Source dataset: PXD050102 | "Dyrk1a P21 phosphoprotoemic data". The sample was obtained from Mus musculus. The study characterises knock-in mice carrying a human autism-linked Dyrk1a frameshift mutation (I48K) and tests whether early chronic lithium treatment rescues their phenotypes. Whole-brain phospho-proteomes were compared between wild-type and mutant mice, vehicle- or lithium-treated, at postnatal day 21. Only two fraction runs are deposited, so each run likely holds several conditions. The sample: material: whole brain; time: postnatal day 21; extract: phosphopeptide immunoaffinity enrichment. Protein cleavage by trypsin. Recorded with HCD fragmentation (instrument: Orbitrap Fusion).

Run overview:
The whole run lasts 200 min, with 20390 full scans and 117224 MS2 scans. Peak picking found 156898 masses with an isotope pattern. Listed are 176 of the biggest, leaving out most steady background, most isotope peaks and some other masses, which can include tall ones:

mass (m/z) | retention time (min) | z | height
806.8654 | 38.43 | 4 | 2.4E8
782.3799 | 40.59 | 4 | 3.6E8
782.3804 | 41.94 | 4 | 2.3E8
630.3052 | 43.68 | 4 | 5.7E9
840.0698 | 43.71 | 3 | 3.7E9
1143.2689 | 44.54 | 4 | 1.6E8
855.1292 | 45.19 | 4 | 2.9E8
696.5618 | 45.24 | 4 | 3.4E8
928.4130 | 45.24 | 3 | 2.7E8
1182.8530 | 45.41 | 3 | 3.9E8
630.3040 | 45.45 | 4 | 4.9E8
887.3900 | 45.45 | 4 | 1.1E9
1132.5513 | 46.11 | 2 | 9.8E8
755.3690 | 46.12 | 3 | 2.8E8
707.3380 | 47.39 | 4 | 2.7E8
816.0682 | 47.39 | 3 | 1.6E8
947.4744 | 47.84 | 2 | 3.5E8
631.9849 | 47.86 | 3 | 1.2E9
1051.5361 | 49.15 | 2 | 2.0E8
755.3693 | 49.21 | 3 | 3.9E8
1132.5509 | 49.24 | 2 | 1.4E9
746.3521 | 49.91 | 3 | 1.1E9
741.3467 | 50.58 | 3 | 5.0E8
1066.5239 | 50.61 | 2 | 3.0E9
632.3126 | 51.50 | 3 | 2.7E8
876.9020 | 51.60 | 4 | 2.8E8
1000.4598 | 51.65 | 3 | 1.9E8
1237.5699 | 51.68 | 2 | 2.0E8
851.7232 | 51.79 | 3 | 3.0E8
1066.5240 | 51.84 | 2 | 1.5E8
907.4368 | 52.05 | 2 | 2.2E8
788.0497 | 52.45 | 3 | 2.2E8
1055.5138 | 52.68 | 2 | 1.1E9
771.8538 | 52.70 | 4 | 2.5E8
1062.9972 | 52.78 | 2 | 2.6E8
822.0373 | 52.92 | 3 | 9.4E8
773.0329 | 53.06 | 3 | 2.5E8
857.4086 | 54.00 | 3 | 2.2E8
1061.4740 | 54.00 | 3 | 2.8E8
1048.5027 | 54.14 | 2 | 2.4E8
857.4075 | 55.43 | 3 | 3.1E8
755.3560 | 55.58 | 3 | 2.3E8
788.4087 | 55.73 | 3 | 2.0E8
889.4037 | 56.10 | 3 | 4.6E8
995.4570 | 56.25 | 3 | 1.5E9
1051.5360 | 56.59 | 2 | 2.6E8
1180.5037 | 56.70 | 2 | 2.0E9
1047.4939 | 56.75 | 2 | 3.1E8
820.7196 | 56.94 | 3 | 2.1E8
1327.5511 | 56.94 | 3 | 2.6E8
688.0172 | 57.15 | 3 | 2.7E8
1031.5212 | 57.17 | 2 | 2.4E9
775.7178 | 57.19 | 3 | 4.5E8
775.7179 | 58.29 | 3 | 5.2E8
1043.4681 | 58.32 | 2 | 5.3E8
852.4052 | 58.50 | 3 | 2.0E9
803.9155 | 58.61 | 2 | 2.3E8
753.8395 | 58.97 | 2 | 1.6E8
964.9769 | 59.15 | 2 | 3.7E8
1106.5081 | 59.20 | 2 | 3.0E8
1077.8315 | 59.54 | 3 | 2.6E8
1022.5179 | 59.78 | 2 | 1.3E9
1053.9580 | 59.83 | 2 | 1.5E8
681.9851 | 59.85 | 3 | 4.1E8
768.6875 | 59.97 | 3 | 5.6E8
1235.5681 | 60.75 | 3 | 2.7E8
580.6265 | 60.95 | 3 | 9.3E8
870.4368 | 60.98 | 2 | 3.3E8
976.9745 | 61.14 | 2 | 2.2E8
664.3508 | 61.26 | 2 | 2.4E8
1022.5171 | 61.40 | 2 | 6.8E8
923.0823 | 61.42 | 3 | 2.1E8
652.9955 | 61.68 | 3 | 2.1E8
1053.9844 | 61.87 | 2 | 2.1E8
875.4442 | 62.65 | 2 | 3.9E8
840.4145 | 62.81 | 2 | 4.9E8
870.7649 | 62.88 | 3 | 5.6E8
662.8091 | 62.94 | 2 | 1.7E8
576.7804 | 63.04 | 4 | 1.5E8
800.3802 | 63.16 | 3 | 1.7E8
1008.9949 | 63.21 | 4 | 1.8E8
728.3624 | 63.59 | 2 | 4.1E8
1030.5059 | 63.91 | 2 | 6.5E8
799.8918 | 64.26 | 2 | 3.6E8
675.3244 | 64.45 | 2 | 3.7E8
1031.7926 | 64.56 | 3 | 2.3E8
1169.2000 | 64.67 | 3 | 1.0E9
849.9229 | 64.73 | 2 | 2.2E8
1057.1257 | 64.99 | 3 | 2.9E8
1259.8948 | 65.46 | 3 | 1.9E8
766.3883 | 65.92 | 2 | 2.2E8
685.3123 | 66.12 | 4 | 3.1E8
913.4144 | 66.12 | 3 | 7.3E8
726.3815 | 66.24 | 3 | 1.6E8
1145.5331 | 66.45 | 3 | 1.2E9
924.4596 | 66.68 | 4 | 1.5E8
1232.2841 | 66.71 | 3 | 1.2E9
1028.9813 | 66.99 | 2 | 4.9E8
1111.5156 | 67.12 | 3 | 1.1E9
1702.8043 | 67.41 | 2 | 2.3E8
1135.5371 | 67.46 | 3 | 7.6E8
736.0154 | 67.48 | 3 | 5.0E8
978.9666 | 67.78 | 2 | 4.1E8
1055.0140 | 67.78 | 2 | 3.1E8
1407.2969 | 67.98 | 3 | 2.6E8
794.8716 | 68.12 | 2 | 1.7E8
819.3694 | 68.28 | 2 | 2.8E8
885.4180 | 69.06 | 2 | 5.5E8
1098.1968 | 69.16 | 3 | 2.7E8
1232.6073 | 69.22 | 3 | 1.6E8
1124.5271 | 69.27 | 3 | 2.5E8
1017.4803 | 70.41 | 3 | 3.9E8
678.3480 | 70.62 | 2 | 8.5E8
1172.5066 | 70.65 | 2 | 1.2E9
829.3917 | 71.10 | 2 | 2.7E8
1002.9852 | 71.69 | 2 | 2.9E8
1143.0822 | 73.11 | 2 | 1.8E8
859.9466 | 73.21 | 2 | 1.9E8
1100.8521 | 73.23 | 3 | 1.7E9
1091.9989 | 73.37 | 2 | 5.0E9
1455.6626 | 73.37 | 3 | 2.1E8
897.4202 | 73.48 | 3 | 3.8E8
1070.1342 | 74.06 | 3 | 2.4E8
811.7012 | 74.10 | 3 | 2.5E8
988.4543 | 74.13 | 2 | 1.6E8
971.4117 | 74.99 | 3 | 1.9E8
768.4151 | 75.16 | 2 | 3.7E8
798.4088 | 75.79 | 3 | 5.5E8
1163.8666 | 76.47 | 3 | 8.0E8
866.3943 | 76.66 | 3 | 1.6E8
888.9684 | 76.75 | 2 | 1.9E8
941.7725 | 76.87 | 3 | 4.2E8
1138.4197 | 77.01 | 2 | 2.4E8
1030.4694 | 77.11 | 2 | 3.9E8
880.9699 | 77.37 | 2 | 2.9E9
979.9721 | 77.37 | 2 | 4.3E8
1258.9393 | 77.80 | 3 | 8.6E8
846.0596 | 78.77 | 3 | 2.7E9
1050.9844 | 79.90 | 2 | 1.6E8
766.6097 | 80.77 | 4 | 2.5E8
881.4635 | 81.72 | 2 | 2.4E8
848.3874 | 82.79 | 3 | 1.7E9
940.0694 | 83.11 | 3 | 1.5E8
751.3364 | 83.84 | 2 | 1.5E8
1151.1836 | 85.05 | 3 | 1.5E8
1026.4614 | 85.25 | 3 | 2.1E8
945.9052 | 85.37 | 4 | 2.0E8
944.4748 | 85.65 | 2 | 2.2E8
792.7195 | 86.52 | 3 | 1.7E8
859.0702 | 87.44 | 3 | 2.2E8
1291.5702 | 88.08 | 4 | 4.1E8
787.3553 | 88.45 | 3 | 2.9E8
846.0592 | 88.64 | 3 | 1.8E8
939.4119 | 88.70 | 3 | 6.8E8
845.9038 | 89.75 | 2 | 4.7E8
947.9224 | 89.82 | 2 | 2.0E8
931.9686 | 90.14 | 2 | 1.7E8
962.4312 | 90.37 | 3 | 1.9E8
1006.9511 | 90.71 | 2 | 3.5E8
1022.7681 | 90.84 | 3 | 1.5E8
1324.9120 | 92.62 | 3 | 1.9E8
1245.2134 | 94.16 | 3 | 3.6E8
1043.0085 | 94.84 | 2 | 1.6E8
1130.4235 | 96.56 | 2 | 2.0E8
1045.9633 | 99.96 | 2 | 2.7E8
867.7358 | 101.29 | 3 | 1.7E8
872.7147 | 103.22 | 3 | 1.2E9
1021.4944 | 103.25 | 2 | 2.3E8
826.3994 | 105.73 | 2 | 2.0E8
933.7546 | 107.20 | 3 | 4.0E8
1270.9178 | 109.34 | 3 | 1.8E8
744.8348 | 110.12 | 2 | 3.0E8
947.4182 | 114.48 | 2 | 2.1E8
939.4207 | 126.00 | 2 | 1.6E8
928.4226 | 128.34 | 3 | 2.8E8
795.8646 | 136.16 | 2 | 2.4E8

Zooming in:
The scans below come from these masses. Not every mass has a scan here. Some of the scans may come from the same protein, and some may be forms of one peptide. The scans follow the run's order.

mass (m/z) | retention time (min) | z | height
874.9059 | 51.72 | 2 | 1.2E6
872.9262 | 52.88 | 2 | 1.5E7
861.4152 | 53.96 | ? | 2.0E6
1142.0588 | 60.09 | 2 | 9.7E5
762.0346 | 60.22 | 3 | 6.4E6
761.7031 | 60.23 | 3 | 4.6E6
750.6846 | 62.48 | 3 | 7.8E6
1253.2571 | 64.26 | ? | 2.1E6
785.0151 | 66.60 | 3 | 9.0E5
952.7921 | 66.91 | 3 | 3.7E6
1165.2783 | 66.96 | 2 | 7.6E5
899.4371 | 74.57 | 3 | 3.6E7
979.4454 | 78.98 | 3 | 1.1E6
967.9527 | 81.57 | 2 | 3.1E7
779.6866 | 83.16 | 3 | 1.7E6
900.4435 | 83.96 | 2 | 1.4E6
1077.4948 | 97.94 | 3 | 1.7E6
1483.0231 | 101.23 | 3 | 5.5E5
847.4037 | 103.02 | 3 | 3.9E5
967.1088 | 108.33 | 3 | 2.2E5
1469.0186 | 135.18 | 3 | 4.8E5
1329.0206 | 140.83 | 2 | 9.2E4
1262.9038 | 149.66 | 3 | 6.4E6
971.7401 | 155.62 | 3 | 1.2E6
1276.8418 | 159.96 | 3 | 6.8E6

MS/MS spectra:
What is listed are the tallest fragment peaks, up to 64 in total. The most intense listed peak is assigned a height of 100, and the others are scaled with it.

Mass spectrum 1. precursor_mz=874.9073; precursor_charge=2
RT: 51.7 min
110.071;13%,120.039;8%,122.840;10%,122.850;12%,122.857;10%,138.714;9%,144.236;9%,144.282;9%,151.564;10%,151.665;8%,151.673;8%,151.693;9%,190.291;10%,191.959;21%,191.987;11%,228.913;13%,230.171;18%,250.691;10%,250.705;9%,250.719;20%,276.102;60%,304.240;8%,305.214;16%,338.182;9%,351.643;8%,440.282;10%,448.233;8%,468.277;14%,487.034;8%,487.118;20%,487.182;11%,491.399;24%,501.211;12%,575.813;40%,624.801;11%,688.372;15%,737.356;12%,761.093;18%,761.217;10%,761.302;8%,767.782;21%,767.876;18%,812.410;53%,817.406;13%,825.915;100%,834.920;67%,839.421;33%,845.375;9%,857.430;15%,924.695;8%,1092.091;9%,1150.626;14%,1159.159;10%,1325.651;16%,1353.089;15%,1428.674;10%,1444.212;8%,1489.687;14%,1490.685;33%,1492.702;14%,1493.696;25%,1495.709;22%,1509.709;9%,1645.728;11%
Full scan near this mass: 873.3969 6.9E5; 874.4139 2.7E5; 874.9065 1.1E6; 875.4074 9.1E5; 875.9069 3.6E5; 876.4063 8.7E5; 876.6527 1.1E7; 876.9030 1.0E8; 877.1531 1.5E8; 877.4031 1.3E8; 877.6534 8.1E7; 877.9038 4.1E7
Marked peaks:
ion	m/z
y2	276.10
y4	501.21
b1	468.28
b5	812.41
b8(2+)	624.80
b10(2+)	737.36
y7-H3PO4	839.42
b8-H3PO4	1150.63
b8-H3PO4(2+)	575.81
b10-H3PO4(2+)	688.37
a1	440.28
prec-H3PO4(2+)	825.92
intact tag	305.21
Best match: [+304.2071]-YGATDVRT[+79.9663]PQPC[+57.0215], probability 0.40
From: Kinesin-like protein KIF1A (Kif1a, P33173), if the peptide is right

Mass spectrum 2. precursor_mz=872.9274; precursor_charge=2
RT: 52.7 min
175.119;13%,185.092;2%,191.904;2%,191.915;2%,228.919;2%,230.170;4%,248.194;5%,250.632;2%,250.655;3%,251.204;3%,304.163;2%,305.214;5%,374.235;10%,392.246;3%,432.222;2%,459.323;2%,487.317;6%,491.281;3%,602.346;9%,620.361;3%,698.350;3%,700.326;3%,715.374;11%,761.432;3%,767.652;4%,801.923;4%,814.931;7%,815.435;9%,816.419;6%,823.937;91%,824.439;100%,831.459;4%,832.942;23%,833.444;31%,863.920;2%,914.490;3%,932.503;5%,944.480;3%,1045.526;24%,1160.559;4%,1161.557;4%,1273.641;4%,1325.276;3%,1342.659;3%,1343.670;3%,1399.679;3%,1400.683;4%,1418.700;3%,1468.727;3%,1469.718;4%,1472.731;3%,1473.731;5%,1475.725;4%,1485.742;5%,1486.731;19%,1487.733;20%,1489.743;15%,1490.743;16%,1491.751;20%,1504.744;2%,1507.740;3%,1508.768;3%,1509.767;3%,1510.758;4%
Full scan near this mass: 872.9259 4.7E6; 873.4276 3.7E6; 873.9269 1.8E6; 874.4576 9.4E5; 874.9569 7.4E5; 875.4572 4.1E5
Marked peaks:
ion	m/z
y1	175.12
y2	304.16
y3	432.22
y6	715.37
y7	816.42
y8	944.48
y9	1045.53
y10	1160.56
y11	1273.64
b3	700.33
y6-NH3	698.35
b2-H3PO4	487.32
b3-H3PO4	602.35
b5-H3PO4	831.46
b6-H3PO4	932.50
prec-H3PO4(2+)	823.94
prec-H2O(2+)	863.92
intact tag	305.21
prec-H3PO4(2+)+i	824.44
y10+i	1161.56
Best match: [+304.2071]-S[+79.9663]IDTQTPSVQER, probability 0.99
From: Glucocorticoid-induced transcript 1 protein (Glcci1, Q8K3I9)

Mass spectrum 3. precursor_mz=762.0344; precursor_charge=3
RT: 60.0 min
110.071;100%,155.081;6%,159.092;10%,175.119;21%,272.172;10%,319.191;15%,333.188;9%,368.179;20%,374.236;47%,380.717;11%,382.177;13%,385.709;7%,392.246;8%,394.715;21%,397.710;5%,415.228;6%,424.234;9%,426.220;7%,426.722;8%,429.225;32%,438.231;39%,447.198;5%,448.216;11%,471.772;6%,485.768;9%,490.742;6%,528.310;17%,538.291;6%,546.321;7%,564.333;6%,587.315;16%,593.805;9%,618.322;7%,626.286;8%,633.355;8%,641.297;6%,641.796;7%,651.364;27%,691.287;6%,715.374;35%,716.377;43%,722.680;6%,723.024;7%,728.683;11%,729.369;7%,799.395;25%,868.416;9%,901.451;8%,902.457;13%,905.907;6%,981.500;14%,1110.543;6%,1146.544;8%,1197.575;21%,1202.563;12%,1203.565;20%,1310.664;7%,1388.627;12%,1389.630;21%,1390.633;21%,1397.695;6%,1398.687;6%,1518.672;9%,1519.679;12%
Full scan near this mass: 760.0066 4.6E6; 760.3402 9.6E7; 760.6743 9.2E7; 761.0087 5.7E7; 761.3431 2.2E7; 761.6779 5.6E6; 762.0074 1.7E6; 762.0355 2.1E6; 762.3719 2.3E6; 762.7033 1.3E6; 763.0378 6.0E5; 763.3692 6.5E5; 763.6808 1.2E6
Marked peaks:
ion	m/z
y1	175.12
y2	272.17
y5	587.32
y7	799.40
b1	392.25
b3	564.33
b4	651.36
b5(2+)	394.72
b6(2+)	438.23
b8(2+)	538.29
y8-H3PO4	868.42
y9-H3PO4	981.50
y10-H3PO4	1110.54
y11-H3PO4	1197.58
y12-H3PO4	1310.66
y12-H2O	1390.63
y13-H3PO4	1397.70
b3-H2O	546.32
b4-H2O	633.36
b5-H2O(2+)	385.71
b6-H2O(2+)	429.23
b7-H2O(2+)	485.77
b9-H2O(2+)	593.81
imm. H	110.07
y13-H3PO4+i	1398.69
Best match: [+304.2071]-SATSHSISELS[+79.9663]PDSEVPR isolated at M+1, probability 0.99
From: Cadherin EGF LAG seven-pass G-type receptor 3 (Celsr3, Q91ZI0)

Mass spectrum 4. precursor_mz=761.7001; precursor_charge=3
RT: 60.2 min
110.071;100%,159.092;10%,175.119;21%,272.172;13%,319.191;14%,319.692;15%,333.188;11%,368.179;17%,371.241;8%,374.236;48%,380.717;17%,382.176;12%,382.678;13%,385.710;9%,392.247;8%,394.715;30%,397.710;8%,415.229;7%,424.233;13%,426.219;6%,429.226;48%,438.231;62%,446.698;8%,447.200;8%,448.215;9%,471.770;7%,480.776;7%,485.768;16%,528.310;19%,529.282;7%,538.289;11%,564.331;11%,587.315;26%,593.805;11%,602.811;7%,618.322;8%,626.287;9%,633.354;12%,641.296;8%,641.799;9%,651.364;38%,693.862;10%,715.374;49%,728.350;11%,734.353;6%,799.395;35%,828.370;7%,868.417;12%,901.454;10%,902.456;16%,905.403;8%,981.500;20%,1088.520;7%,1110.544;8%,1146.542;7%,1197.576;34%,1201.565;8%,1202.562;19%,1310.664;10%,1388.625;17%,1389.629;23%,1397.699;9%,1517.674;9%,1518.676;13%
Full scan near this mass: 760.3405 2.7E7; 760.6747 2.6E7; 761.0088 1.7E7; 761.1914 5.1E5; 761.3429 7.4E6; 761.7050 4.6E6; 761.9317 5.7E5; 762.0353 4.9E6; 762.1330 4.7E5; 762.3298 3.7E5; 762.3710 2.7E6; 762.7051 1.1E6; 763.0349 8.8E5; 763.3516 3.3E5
Marked peaks:
ion	m/z
y1	175.12
y2	272.17
y3	371.24
y5	587.32
y7	799.40
b1	392.25
b3	564.33
b4	651.36
b5(2+)	394.72
b6(2+)	438.23
b8(2+)	538.29
b9(2+)	602.81
y8-H3PO4	868.42
y9-H3PO4	981.50
y10-H3PO4	1110.54
y11-H3PO4	1197.58
y12-H3PO4	1310.66
y13-H3PO4	1397.70
b4-H2O	633.35
b5-H2O(2+)	385.71
b6-H2O(2+)	429.23
b7-H2O(2+)	485.77
b8-H2O(2+)	529.28
b9-H2O(2+)	593.81
b11-H3PO4(2+)	693.86
imm. H	110.07
Best match: [+304.2071]-SATSHSISELS[+79.9663]PDSEVPR, probability 0.99
From: Cadherin EGF LAG seven-pass G-type receptor 3 (Celsr3, Q91ZI0)

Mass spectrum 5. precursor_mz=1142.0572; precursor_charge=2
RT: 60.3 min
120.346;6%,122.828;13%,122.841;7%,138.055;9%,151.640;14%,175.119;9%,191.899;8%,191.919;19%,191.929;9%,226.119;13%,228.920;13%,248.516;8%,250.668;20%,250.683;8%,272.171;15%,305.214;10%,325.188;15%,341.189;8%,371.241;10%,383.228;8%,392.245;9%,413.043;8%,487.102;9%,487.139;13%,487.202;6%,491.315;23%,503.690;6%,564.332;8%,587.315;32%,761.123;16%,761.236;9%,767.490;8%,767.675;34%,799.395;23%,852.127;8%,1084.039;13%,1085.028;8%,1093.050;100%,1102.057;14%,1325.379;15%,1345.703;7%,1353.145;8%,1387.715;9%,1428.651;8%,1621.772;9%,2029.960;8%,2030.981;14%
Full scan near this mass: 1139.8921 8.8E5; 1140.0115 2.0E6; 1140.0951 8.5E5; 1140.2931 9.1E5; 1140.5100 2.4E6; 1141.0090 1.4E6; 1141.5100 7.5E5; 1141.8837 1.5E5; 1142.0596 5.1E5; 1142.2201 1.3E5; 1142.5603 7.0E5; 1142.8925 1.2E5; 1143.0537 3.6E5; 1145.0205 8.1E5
The same neutral mass as scan 4, in a different charge state and at about the same time. Recurring here: that scan's b1, b3, y1, y2, y3, y5 and y7.
Marked peaks:
ion	m/z
y1	175.12
y2	272.17
y3	371.24
y5	587.32
y7	799.40
b1	392.25
b3	564.33
y15-H3PO4	1621.77
prec-H3PO4(2+)	1093.05
intact tag	305.21
Best match: [+304.2071]-SATSHSISELS[+79.9663]PDSEVPR, probability 0.55; [+304.2071]-SATSHS[+79.9663]ISELSPDSEVPR, probability 0.15; [+304.2071]-SATSHSIS[+79.9663]ELSPDSEVPR, probability 0.15; [+304.2071]-SATS[+79.9663]HSISELSPDSEVPR, probability 0.05
From: Cadherin EGF LAG seven-pass G-type receptor 3 (Celsr3, Q91ZI0)

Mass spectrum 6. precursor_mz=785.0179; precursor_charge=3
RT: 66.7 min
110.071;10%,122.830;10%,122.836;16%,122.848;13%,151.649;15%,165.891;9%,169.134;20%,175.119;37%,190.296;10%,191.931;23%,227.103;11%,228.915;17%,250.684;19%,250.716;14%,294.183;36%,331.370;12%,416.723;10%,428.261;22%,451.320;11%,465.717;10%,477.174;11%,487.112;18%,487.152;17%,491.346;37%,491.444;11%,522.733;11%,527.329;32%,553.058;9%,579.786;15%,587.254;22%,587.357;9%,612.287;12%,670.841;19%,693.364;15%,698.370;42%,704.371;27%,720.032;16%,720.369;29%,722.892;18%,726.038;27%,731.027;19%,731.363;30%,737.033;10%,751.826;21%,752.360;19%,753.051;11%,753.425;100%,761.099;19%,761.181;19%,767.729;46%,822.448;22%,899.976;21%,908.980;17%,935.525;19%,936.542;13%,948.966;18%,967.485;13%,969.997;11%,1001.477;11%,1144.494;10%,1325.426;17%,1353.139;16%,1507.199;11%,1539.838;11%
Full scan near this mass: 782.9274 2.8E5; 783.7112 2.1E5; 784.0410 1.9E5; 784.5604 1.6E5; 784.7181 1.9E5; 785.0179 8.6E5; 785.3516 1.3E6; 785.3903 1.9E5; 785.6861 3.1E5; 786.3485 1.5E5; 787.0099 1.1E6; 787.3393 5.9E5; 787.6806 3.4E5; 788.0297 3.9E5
Marked peaks:
ion	m/z
y1	175.12
y4	428.26
y5	527.33
y7	753.43
b5(2+)	465.72
b6(2+)	522.73
b7(2+)	587.25
y8-H3PO4	822.45
y9-H3PO4	935.53
b3-H3PO4	587.36
b3-H3PO4(2+)	294.18
b5-H3PO4(2+)	416.72
b10-H3PO4(2+)	751.83
prec-H3PO4(3+)	752.36
Best match: [+304.2071]-RGS[+79.9663]MNNEM[+15.9949]LS[+79.9663]PEVGPVR, probability 0.99
From: Membrane-associated phosphatidylinositol transfer protein 1 (Pitpnm1, O35954)

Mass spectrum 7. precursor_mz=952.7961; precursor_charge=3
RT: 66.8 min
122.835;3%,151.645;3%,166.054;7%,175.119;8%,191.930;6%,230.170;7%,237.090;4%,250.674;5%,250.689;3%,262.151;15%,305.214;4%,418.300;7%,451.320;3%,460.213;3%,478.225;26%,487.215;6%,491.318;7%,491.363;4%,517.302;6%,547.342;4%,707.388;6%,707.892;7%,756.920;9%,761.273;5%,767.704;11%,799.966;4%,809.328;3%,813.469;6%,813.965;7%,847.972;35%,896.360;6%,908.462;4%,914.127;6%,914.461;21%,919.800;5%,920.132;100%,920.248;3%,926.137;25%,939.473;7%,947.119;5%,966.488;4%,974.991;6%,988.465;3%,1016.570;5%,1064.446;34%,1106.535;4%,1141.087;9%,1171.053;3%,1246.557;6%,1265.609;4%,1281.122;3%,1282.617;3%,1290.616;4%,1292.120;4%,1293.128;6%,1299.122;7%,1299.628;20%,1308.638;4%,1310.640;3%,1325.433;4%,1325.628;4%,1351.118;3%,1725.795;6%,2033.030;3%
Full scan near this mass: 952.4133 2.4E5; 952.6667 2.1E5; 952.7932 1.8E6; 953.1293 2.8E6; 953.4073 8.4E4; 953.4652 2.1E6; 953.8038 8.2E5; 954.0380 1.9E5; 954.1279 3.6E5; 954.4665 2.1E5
Marked peaks:
ion	m/z
y1	175.12
y2	262.15
y4	478.23
y7	809.33
y8	896.36
y10	1064.45
b1	418.30
b2	547.34
b6(2+)	517.30
b10(2+)	707.39
b11(2+)	756.92
b12(2+)	813.47
y4-H2O	460.21
y12-H3PO4	1246.56
y17-H3PO4	1725.80
y21-H3PO4(2+)	1106.54
y22-H3PO4(2+)	1171.05
b6-NH3	1016.57
b13-H3PO4(2+)	847.97
b19-H3PO4(2+)	1141.09
prec-H3PO4(3+)	920.13
prec-NH3(3+)	947.12
intact tag	305.21
b10(2+)+i	707.89
b12(2+)+i	813.97
Best match: [+304.2071]-LETTQRPGPEVLS[+79.9663]PASSEDSESR, probability 0.99
From: Kinesin-like protein KIF1A (Kif1a, P33173)

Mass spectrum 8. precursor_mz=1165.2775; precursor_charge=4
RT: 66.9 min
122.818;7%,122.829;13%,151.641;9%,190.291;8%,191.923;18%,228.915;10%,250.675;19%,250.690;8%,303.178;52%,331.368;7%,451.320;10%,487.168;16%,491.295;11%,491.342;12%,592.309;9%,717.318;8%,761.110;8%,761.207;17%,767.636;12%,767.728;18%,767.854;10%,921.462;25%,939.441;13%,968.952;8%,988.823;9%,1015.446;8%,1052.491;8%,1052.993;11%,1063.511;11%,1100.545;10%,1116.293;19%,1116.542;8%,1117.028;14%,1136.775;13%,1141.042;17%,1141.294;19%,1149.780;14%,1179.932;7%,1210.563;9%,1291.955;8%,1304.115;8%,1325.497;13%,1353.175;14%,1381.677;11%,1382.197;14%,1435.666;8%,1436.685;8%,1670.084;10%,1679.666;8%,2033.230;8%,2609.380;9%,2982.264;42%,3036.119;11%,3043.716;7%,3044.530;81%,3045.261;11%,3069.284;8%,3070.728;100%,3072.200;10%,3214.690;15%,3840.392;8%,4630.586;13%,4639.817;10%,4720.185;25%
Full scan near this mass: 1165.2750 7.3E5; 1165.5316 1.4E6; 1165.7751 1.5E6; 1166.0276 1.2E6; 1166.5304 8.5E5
Marked peaks:
ion	m/z
y2	303.18
y6	717.32
y13(2+)	939.44
y15(2+)	1052.49
y16(2+)	1117.03
y18(2+)	1381.68
y18(3+)	921.46
y22(3+)	1063.51
b6	1015.45
b3-H3PO4	592.31
y15(2+)+i	1052.99
Best match: [+304.2071]-AM[+15.9949]S[+79.9663]PLDSSNS[+79.9663]PEAEPK[+304.2071]EPEPEEEDEK[+304.2071]PSDDQR, probability 0.55; [+304.2071]-AM[+15.9949]S[+79.9663]PLDS[+79.9663]SNSPEAEPK[+304.2071]EPEPEEEDEK[+304.2071]PSDDQR, probability 0.15; [+304.2071]-AM[+15.9949]S[+79.9663]PLDSS[+79.9663]NSPEAEPK[+304.2071]EPEPEEEDEK[+304.2071]PSDDQR, probability 0.15
From: Histone acetyltransferase KAT6A (Kat6a, Q8BZ21)

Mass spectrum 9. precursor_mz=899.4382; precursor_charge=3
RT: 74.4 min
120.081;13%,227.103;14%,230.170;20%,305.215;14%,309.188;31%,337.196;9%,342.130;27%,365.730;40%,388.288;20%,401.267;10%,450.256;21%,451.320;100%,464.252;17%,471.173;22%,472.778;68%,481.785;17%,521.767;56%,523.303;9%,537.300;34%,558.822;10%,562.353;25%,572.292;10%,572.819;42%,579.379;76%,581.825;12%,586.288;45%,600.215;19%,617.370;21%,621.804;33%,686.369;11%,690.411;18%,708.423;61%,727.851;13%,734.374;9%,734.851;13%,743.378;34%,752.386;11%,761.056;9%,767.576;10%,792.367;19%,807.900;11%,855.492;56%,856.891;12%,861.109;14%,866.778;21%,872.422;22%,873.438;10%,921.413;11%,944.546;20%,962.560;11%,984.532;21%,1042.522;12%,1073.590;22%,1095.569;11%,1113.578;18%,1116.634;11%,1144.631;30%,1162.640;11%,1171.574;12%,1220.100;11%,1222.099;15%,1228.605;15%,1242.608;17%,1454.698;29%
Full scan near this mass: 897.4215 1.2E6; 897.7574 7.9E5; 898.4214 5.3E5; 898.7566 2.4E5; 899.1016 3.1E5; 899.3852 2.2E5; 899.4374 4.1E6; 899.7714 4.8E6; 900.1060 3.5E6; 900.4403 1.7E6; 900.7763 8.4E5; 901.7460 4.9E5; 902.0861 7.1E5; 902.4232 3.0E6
Marked peaks:
ion	m/z
y1	451.32
y2	579.38
y3	708.42
y4	855.49
y5	984.53
y6	1113.58
y7	1228.61
y9	1454.70
y9(2+)	727.85
b5(2+)	464.25
b6	1042.52
b6(2+)	521.77
b7	1171.57
b7(2+)	586.29
b8	1242.61
b8(2+)	621.80
b10(2+)	734.85
b11(2+)	792.37
b12(2+)	856.89
b13(2+)	921.41
y2-NH3	562.35
y3-H2O	690.41
y6-H2O	1095.57
b3-H3PO4	617.37
b3-H3PO4(2+)	309.19
b4-H3PO4(2+)	365.73
b6-H3PO4	944.55
b6-H3PO4(2+)	472.78
b7-H3PO4	1073.59
b7-H3PO4(2+)	537.30
b8-H3PO4	1144.63
b8-H3PO4(2+)	572.82
b11-H3PO4(2+)	743.38
b12-H3PO4(2+)	807.90
b13-H3PO4(2+)	872.42
prec-H3PO4(3+)	866.78
internal PE	227.10
internal PED	342.13
internal PEDE	471.17
internal PEDEE	600.22
imm. F	120.08
intact tag	305.22
Best match: [+304.2071]-RSS[+79.9663]LVDEAPEDEEFEQK[+304.2071], probability 0.70; [+304.2071]-RS[+79.9663]SLVDEAPEDEEFEQK[+304.2071], probability 0.25
From: Pericentriolar material 1 protein (Pcm1, Q9R0L6)

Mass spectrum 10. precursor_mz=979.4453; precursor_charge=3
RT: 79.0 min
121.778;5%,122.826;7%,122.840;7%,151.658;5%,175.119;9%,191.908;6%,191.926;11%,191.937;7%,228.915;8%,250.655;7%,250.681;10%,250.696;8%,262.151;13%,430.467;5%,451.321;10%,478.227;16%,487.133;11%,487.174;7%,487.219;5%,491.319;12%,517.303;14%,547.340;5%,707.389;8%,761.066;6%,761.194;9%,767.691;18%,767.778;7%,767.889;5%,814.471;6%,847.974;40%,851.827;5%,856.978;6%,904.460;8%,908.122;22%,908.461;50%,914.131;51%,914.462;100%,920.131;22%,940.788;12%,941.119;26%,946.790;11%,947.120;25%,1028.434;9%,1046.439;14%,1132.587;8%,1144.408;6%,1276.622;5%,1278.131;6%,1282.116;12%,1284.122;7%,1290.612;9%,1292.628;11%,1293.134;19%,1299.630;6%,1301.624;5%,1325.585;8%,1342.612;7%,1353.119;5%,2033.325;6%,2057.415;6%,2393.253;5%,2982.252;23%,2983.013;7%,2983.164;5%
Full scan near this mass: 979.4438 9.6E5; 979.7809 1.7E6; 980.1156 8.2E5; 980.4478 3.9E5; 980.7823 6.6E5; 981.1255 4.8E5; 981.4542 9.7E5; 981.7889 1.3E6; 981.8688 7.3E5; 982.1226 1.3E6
Compared with scan 7, this peptide measures about 79.95 Da heavier. Recurring here: scan 7's b2, b6(2+), b10(2+), y1, y2 and y4. Moved by the same mass: that scan's y10 to 1144.41.
Marked peaks:
ion	m/z
y1	175.12
y2	262.15
y4	478.23
y10	1144.41
b2	547.34
b6(2+)	517.30
b10(2+)	707.39
y10-H3PO4	1046.44
b13-H3PO4(2+)	847.97
prec-H3PO4(3+)	946.79
prec-H3PO4(3+)+i	947.12
Best match: [+304.2071]-LETTQRPGPEVLS[+79.9663]PASS[+79.9663]EDSESR, probability 0.50; [+304.2071]-LETTQRPGPEVLS[+79.9663]PAS[+79.9663]SEDSESR, probability 0.40
From: Kinesin-like protein KIF1A (Kif1a, P33173)

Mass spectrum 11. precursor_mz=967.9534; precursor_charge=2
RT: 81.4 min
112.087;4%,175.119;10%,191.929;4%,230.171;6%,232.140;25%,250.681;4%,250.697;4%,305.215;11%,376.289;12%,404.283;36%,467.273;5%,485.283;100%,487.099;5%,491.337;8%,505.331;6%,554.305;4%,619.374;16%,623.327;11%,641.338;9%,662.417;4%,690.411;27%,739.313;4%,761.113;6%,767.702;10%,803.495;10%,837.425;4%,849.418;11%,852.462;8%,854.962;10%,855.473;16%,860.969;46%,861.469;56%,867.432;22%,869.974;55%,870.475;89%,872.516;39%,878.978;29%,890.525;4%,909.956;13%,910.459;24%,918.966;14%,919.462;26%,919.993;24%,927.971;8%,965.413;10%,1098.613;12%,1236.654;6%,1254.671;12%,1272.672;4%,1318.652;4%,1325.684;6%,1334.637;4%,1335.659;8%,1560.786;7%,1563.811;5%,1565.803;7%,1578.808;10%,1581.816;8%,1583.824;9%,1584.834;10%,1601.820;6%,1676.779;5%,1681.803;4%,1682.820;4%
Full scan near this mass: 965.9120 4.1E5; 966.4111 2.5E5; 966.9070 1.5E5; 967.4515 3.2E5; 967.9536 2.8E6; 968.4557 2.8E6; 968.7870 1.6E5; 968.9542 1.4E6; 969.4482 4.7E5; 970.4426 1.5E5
Marked peaks:
ion	m/z
y1	175.12
y2	232.14
y5	485.28
y7	739.31
y9	965.41
b1	404.28
b2	505.33
b3	619.37
b4	690.41
b5	803.50
y6-H3PO4	554.31
y7-H3PO4	641.34
y9-H3PO4	867.43
b6-H3PO4	872.52
b8-H3PO4	1098.61
a1	376.29
a4	662.42
prec-H3PO4(2+)	918.97
imm. R-NH3	112.09
intact tag	305.22
prec-H3PO4(2+)+i	919.46
Best match: [+304.2071]-VTNAIS[+79.9663]PESS[+79.9663]PGVGR, probability 0.98
From: Pericentriolar material 1 protein (Pcm1, Q9R0L6)

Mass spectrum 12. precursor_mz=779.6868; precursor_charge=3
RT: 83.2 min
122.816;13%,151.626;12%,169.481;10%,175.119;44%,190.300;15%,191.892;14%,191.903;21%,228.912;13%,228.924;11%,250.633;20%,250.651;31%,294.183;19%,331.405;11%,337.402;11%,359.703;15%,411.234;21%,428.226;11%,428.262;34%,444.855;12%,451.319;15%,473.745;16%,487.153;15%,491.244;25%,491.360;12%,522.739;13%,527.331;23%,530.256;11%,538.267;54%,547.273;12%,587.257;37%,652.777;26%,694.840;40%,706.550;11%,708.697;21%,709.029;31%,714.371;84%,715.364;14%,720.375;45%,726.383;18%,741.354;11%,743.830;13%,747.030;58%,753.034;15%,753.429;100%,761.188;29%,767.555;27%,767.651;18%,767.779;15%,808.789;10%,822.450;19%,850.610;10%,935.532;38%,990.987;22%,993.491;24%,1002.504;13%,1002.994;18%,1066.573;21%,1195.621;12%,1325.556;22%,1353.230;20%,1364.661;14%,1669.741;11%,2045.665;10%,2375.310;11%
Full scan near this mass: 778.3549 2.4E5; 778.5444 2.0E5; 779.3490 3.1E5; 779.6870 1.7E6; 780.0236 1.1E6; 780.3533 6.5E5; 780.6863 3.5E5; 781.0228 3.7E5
Relative to scan 6, the neutral mass is about 15.99 Da lighter. The peaks in common include that scan's b6(2+), b7(2+), y1, y4, y5 and y7.
Marked peaks:
ion	m/z
y1	175.12
y4	428.26
y5	527.33
y7	753.43
b6(2+)	522.74
b7(2+)	587.26
b8(2+)	652.78
y4-NH3	411.23
y8-H3PO4	822.45
y9-H3PO4	935.53
y10-H3PO4	1066.57
y11-H3PO4	1195.62
b3-H3PO4(2+)	294.18
b4-H3PO4(2+)	359.70
b6-H3PO4(2+)	473.75
b7-H3PO4(2+)	538.27
b10-H3PO4(2+)	743.83
prec-H3PO4(3+)	747.03
Best match: [+304.2071]-RGS[+79.9663]MNNEMLS[+79.9663]PEVGPVR, probability 0.99
From: Membrane-associated phosphatidylinositol transfer protein 1 (Pitpnm1, O35954)

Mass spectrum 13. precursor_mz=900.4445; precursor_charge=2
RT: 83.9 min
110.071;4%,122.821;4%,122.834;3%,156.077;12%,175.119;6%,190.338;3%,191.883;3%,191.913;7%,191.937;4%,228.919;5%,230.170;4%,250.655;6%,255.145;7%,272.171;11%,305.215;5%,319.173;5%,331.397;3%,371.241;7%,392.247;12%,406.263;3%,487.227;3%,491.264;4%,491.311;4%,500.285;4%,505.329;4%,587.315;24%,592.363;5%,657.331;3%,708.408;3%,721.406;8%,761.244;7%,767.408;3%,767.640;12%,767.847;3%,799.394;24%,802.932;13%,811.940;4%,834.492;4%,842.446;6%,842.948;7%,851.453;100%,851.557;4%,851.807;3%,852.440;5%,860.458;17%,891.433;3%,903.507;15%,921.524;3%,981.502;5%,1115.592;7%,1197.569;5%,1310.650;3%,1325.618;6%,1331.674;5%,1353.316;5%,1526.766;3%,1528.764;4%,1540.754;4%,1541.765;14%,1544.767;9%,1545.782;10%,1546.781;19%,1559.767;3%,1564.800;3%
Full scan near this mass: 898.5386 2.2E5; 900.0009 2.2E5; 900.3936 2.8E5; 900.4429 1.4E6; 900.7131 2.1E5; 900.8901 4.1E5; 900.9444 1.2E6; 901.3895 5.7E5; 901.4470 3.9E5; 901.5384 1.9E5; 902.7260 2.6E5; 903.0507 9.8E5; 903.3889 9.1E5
Against scan 4, this peptide measures about 483.20 Da lighter. The peaks in common include scan 4's b1, y1, y2, y3, y5 and y7.
Marked peaks:
ion	m/z
y1	175.12
y2	272.17
y3	371.24
y4	500.29
y5	587.32
y7	799.39
b1	392.25
b2	505.33
b3	592.36
b4	721.41
b5	834.49
y2-NH3	255.15
y9-H3PO4	981.50
y11-H3PO4	1197.57
y12-H3PO4	1310.65
b6-H3PO4	903.51
b8-H3PO4	1115.59
b10-H3PO4	1331.67
prec-H3PO4(2+)	851.45
prec-H2O(2+)	891.43
intact tag	305.22
Best match: [+304.2071]-SISELS[+79.9663]PDSEVPR, probability 0.99
From: Cadherin EGF LAG seven-pass G-type receptor 3 (Celsr3, Q91ZI0)

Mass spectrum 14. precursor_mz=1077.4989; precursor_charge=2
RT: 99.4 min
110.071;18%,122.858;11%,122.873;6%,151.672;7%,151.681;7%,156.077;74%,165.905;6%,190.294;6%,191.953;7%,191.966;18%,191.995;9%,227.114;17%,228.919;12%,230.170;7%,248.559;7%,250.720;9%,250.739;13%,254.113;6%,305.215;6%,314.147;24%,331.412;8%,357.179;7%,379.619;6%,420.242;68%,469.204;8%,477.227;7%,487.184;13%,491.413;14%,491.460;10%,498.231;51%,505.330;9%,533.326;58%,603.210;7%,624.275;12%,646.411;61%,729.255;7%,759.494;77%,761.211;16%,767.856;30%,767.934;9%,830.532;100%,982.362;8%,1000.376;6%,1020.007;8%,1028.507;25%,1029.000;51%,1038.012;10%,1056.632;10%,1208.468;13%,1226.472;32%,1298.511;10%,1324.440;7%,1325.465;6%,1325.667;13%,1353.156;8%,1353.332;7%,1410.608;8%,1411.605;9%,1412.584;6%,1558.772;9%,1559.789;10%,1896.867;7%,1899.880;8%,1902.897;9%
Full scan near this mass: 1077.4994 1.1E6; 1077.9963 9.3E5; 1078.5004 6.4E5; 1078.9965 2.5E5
Marked peaks:
ion	m/z
y1	156.08
y2	227.11
y3	314.15
y5	498.23
b1	420.24
b2	533.33
b3	646.41
b4	759.49
b5	830.53
b7	1056.63
y7-H3PO4	624.28
y10-H3PO4	1000.38
y12-H3PO4	1226.47
y14-H3PO4	1410.61
b12-H3PO4	1558.77
a2	505.33
prec-H3PO4(2+)	1028.51
internal PESC[+57.0215]E	603.21
imm. H	110.07
intact tag	305.22
prec-H3PO4(2+)+i	1029.00
y14-H3PO4+i	1411.61
Best match: [+304.2071]-DIILAPESC[+57.0215]EGS[+79.9663]PSSAH, probability 0.90; [+304.2071]-DIILAPES[+79.9663]C[+57.0215]EGSPSSAH, probability 0.05
From: Lethal(2) giant larvae protein homolog 1 (Llgl1, Q80Y17)

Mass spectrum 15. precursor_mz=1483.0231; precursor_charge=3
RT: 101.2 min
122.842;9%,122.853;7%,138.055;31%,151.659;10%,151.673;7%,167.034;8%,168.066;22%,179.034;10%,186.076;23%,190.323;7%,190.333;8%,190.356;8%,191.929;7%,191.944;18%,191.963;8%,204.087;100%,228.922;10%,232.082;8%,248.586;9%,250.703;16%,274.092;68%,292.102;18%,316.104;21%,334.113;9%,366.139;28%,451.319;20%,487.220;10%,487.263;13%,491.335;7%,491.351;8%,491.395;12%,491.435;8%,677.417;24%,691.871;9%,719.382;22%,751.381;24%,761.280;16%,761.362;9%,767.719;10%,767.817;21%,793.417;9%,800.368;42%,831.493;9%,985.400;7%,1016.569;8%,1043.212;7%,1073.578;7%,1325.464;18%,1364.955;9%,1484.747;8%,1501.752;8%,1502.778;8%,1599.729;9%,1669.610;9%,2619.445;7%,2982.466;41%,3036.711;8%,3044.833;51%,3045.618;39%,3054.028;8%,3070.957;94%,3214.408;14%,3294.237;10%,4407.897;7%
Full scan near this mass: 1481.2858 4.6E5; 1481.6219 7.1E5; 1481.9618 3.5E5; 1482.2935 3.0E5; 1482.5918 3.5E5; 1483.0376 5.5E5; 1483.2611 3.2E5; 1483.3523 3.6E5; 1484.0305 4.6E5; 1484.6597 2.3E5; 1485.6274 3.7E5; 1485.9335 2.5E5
Marked peaks:
ion	m/z
y1	451.32
y3	677.42
y11	1599.73
y11(2+)	800.37
b5	831.49
b7	1016.57
b8	1073.58
b13	1484.75
y11-H3PO4	1501.75
y11-H3PO4(2+)	751.38
Best match: [+304.2071]-IVEGQGQGADAGPSADEVNNNTC[+57.0215]SAVPPEGLM[+15.9949]DS[+79.9663]PEK[+304.2071] isolated at M+2, probability 0.40; [+304.2071]-IVEGQGQGADAGPSADEVN[+0.9840]NNTC[+57.0215]SAVPPEGLM[+15.9949]DS[+79.9663]PEK[+304.2071] isolated at M+1, probability 0.05; [+304.2071]-IVEGQGQGADAGPSADEVNNN[+0.9840]TC[+57.0215]SAVPPEGLM[+15.9949]DS[+79.9663]PEK[+304.2071] isolated at M+1, probability 0.05; [+304.2071]-IVEGQGQGADAGPSADEVNN[+0.9840]NTC[+57.0215]SAVPPEGLM[+15.9949]DS[+79.9663]PEK[+304.2071] isolated at M+1, probability 0.05
From: Kinesin-like protein KIF1A (Kif1a, P33173), if the peptide is right

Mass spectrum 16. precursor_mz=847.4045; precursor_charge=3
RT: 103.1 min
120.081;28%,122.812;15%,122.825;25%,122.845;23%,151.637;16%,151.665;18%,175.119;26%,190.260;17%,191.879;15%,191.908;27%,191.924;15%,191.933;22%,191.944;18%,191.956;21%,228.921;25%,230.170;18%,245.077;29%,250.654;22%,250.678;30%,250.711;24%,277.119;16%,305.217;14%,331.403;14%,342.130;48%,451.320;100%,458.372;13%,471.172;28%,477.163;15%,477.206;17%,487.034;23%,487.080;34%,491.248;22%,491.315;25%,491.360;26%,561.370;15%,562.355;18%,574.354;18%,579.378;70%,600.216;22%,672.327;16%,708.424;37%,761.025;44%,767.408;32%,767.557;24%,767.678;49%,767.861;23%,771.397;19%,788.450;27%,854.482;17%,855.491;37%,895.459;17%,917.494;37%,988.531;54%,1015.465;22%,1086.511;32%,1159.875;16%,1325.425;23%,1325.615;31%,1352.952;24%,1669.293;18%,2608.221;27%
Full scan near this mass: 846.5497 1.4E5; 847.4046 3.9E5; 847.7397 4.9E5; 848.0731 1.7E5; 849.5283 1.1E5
Marked peaks:
ion	m/z
y1	451.32
y2	579.38
y3	708.42
y4	855.49
b3	672.33
b4	771.40
b6	1015.47
b7	1086.51
y2-H2O	561.37
y2-NH3	562.36
b3-H3PO4	574.35
b5-H3PO4	788.45
b6-H3PO4	917.49
b7-H3PO4	988.53
internal PED	342.13
internal PEDE	471.17
internal PEDEE	600.22
imm. F	120.08
intact tag	305.22
Best match: [+304.2071]-SS[+79.9663]LVDEAPEDEEFEQK[+304.2071], probability 0.75; [+304.2071]-S[+79.9663]SLVDEAPEDEEFEQK[+304.2071], probability 0.25
From: Pericentriolar material 1 protein (Pcm1, Q9R0L6)

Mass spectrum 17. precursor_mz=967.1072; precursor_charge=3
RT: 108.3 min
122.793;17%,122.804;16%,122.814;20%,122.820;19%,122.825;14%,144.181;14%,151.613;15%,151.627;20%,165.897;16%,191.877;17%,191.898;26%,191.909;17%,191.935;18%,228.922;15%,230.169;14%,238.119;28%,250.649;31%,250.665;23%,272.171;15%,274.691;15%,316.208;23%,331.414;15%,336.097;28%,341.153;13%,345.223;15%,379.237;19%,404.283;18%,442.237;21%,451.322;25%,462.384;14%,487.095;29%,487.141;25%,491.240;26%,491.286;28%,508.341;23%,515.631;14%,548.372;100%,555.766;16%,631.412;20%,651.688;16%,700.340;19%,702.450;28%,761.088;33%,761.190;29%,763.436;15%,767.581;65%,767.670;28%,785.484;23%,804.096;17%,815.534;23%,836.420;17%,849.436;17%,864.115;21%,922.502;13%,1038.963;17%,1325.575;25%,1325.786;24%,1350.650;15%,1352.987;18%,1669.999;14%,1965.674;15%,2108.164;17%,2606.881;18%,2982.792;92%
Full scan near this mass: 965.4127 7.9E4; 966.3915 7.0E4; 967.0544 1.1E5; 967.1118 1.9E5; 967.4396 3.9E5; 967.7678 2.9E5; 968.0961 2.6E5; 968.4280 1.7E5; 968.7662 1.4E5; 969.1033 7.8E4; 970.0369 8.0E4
Marked peaks:
ion	m/z
y1	451.32
y2	548.37
y2(2+)	274.69
y5(2+)	442.24
b1	404.28
b4	702.45
b5	815.53
y3-H3PO4	631.41
y3-H3PO4(2+)	316.21
y5-H3PO4	785.48
internal PGT[+79.9663]	336.10
Best match: [+304.2071]-VAQVLS[+79.9663]C[+57.0215]EGEDEDEAPGT[+79.9663]PK[+304.2071], probability 0.90
From: DNA ligase 1 (Lig1, P37913)

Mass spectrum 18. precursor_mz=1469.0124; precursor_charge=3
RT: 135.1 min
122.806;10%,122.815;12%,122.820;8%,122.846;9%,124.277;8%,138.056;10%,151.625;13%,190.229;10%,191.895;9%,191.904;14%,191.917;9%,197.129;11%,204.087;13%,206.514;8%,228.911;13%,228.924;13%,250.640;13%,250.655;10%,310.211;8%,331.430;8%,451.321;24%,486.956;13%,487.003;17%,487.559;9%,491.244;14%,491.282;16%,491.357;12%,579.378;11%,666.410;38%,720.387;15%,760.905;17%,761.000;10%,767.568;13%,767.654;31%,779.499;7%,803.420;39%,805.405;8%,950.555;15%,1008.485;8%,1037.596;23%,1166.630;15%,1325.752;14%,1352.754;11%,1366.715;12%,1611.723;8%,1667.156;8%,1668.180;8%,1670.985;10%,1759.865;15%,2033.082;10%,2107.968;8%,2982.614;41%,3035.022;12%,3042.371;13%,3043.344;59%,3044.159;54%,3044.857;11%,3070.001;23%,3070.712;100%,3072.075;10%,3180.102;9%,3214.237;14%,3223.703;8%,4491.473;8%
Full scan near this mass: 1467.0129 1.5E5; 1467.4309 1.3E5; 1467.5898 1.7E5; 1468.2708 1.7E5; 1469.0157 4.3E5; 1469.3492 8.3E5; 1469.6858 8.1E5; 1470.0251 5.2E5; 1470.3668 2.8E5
Marked peaks:
ion	m/z
y1	451.32
y2	579.38
y3	666.41
y4	779.50
y6	950.56
y7	1037.60
y8	1166.63
y10	1366.72
b4	720.39
b5-H3PO4	803.42
b13-H3PO4	1611.72
internal PVL	310.21
Best match: [+304.2071]-SAQET[+79.9663]PESSLAGS[+79.9663]PDTESPVLVNDYEAESGNISQK[+304.2071], probability 0.40; [+304.2071]-SAQET[+79.9663]PESSLAGSPDTES[+79.9663]PVLVNDYEAESGNISQK[+304.2071], probability 0.15; [+304.2071]-SAQET[+79.9663]PES[+79.9663]SLAGSPDTESPVLVNDYEAESGNISQK[+304.2071], probability 0.10; [+304.2071]-SAQET[+79.9663]PESS[+79.9663]LAGSPDTESPVLVNDYEAESGNISQK[+304.2071], probability 0.10
From: Pericentriolar material 1 protein (Pcm1, Q9R0L6), if the peptide is right

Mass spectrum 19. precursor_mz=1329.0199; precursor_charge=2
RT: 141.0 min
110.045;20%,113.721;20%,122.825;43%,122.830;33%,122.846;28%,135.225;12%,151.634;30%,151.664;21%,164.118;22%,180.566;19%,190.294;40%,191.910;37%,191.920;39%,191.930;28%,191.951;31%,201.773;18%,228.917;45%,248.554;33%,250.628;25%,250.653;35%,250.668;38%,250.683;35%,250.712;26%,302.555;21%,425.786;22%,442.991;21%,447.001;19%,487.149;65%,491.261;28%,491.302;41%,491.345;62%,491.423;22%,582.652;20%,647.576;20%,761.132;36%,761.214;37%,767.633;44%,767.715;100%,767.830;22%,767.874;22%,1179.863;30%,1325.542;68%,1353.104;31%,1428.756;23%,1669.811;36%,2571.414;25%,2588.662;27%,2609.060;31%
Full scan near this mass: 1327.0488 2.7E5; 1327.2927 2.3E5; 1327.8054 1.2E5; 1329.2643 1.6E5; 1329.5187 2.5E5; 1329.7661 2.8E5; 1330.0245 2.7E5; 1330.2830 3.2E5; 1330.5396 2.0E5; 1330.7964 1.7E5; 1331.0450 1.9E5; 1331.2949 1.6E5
Marked peaks: -
Best match: unknown

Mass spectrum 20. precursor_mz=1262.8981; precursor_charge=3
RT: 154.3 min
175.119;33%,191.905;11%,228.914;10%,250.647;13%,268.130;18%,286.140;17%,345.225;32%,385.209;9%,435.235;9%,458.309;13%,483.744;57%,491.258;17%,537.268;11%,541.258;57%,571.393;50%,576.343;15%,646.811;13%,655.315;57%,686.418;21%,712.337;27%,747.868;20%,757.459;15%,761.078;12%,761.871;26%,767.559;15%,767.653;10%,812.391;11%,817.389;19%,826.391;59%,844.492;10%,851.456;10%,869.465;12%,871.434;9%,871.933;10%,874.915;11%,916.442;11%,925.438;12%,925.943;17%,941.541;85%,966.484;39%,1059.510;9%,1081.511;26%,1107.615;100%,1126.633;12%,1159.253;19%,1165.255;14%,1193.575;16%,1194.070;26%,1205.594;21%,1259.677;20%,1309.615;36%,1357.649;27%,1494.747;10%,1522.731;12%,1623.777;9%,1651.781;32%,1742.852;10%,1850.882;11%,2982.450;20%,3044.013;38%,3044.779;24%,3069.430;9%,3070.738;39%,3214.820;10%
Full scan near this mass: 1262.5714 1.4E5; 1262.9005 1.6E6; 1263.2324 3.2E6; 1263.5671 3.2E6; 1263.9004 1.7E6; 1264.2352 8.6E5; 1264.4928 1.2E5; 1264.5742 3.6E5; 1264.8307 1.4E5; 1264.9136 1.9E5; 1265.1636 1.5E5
Marked peaks:
ion	m/z
y1	175.12
b11	1205.59
b12(2+)	646.81
b14	1522.73
b14(2+)	761.87
b15	1623.78
b15(2+)	812.39
y7-NH3	871.43
Best match: HHNSSVVTETISETTEVLDEPFEDSDSERPM[+15.9949]PR, probability 0.60
From: Histone acetyltransferase KAT6A (Kat6a, Q8BZ21), if the peptide is right

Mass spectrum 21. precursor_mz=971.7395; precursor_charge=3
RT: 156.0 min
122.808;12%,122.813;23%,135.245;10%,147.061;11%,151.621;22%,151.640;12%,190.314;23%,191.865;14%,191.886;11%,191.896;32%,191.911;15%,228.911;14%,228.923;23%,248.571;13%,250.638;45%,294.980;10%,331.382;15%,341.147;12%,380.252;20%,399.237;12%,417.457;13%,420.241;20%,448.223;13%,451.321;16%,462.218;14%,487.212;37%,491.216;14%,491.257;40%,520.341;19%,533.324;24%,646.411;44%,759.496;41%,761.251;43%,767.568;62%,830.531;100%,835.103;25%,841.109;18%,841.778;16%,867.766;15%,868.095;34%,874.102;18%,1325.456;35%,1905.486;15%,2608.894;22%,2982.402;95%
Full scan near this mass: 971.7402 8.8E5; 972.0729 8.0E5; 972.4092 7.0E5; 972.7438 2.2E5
Marked peaks:
ion	m/z
y1	451.32
b1	420.24
b2	533.32
b3	646.41
b4	759.50
b5	830.53
y2-H3PO4	520.34
y5-H3PO4(2+)	448.22
Best match: [+304.2071]-DIILAPES[+79.9663]C[+57.0215]EGSPS[+79.9663]S[+79.9663]AHS[+79.9663]K[+304.2071], probability 0.30; [+304.2071]-DIILAPES[+79.9663]C[+57.0215]EGS[+79.9663]PSS[+79.9663]AHS[+79.9663]K[+304.2071], probability 0.30; [+304.2071]-DIILAPESC[+57.0215]EGS[+79.9663]PS[+79.9663]S[+79.9663]AHS[+79.9663]K[+304.2071], probability 0.25
From: Lethal(2) giant larvae protein homolog 1 (Llgl1, Q80Y17)

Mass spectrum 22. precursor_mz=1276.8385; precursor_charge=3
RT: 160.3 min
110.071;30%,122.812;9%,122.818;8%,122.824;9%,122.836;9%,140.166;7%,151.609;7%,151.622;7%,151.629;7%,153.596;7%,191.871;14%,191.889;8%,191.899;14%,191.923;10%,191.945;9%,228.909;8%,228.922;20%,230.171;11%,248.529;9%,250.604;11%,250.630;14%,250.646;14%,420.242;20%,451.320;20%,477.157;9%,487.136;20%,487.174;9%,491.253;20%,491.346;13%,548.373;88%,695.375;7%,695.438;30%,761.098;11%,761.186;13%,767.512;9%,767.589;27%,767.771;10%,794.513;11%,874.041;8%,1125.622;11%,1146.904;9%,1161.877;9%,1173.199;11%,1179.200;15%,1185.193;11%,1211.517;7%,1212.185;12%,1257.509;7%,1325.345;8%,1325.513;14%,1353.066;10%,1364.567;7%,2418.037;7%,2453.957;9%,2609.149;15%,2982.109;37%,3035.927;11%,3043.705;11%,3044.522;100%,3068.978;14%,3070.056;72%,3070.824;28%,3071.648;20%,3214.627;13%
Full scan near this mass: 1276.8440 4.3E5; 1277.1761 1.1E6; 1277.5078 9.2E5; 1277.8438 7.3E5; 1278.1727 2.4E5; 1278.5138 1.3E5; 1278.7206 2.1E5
Marked peaks:
ion	m/z
y1	451.32
y2	548.37
y3	695.44
y4	794.51
y7	1125.62
b1	420.24
imm. H	110.07
Best match: [+304.2071]-DS[+79.9663]ENS[+79.9663]S[+79.9663]EEEFFDAHEGFSDSDEVFPK[+304.2071], probability 0.15; [+304.2071]-DSENS[+79.9663]S[+79.9663]EEEFFDAHEGFS[+79.9663]DSDEVFPK[+304.2071], probability 0.15; [+304.2071]-DS[+79.9663]ENS[+79.9663]SEEEFFDAHEGFS[+79.9663]DSDEVFPK[+304.2071], probability 0.10; [+304.2071]-DS[+79.9663]ENSS[+79.9663]EEEFFDAHEGFS[+79.9663]DSDEVFPK[+304.2071], probability 0.05
From: Membrane-associated phosphatidylinositol transfer protein 1 (Pitpnm1, O35954), if the peptide is right

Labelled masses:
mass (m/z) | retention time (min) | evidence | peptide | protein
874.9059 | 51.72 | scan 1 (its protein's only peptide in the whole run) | [+304.2071]-YGATDVRT[+79.9663]PQPC[+57.0215] (only a guess) | Kif1a, if the peptide is right (rests on one peptide)
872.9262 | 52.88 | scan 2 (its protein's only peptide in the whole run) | [+304.2071]-S[+79.9663]IDTQTPSVQER | Glcci1 (rests on one peptide)
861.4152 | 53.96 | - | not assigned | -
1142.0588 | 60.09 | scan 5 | [+304.2071]-SATSHSISELS[+79.9663]PDSEVPR (site uncertain) | Celsr3
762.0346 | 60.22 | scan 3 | [+304.2071]-SATSHSISELS[+79.9663]PDSEVPR isolated at M+1 | Celsr3
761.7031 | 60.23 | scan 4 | [+304.2071]-SATSHSISELS[+79.9663]PDSEVPR | Celsr3
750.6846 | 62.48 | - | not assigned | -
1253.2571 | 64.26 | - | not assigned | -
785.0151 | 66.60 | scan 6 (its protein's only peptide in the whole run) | [+304.2071]-RGS[+79.9663]MNNEM[+15.9949]LS[+79.9663]PEVGPVR | Pitpnm1 (rests on one peptide)
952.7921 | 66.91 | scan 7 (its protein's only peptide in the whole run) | [+304.2071]-LETTQRPGPEVLS[+79.9663]PASSEDSESR | Kif1a (rests on one peptide)
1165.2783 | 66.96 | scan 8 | [+304.2071]-AM[+15.9949]S[+79.9663]PLDSSNS[+79.9663]PEAEPK[+304.2071]EPEPEEEDEK[+304.2071]PSDDQR (site uncertain) | Kat6a
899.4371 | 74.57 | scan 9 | [+304.2071]-RSS[+79.9663]LVDEAPEDEEFEQK[+304.2071] (site uncertain) | Pcm1
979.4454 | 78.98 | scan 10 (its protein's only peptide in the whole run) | [+304.2071]-LETTQRPGPEVLS[+79.9663]PASS[+79.9663]EDSESR (site uncertain) | Kif1a (rests on one peptide)
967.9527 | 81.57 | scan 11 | [+304.2071]-VTNAIS[+79.9663]PESS[+79.9663]PGVGR | Pcm1
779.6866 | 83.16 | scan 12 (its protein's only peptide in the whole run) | [+304.2071]-RGS[+79.9663]MNNEMLS[+79.9663]PEVGPVR | Pitpnm1 (rests on one peptide)
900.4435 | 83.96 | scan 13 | [+304.2071]-SISELS[+79.9663]PDSEVPR | Celsr3
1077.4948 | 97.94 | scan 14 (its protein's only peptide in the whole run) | [+304.2071]-DIILAPESC[+57.0215]EGS[+79.9663]PSSAH (site uncertain) | Llgl1 (rests on one peptide)
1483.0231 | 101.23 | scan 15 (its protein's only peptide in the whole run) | [+304.2071]-IVEGQGQGADAGPSADEVNNNTC[+57.0215]SAVPPEGLM[+15.9949]DS[+79.9663]PEK[+304.2071] isolated at M+2 (only a guess) | Kif1a, if the peptide is right (rests on one peptide)
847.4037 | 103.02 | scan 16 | [+304.2071]-SS[+79.9663]LVDEAPEDEEFEQK[+304.2071] (site uncertain) | Pcm1
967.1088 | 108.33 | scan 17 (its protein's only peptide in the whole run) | [+304.2071]-VAQVLS[+79.9663]C[+57.0215]EGEDEDEAPGT[+79.9663]PK[+304.2071] | Lig1 (rests on one peptide)
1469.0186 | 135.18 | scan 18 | [+304.2071]-SAQET[+79.9663]PESSLAGS[+79.9663]PDTESPVLVNDYEAESGNISQK[+304.2071] (only a guess) | Pcm1, if the peptide is right
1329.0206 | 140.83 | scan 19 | not assigned | -
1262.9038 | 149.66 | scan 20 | HHNSSVVTETISETTEVLDEPFEDSDSERPM[+15.9949]PR (uncertain) | Kat6a, if the peptide is right
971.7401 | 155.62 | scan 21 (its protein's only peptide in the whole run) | [+304.2071]-DIILAPES[+79.9663]C[+57.0215]EGSPS[+79.9663]S[+79.9663]AHS[+79.9663]K[+304.2071] (site uncertain) | Llgl1 (rests on one peptide)
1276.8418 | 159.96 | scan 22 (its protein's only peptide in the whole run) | [+304.2071]-DS[+79.9663]ENS[+79.9663]S[+79.9663]EEEFFDAHEGFSDSDEVFPK[+304.2071] (only a guess) | Pitpnm1, if the peptide is right (rests on one peptide)

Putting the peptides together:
- Scans 3, 4, 5 and 13: 2 peptides of Cadherin EGF LAG seven-pass G-type receptor 3 (Celsr3, Q91ZI0). These scans cover residues 3279-3296 of its 3301 residues.
- Scans 9, 11 and 16: 3 peptides of Pericentriolar material 1 protein (Pcm1, Q9R0L6). These scans cover residues 60-74 and 643-659 of its 2025 residues. Scan 18 may belong here too.
- Scans 14 and 21: 2 peptides of Lethal(2) giant larvae protein homolog 1 (Llgl1, Q80Y17). These scans cover residues 975-993 of its 1036 residues.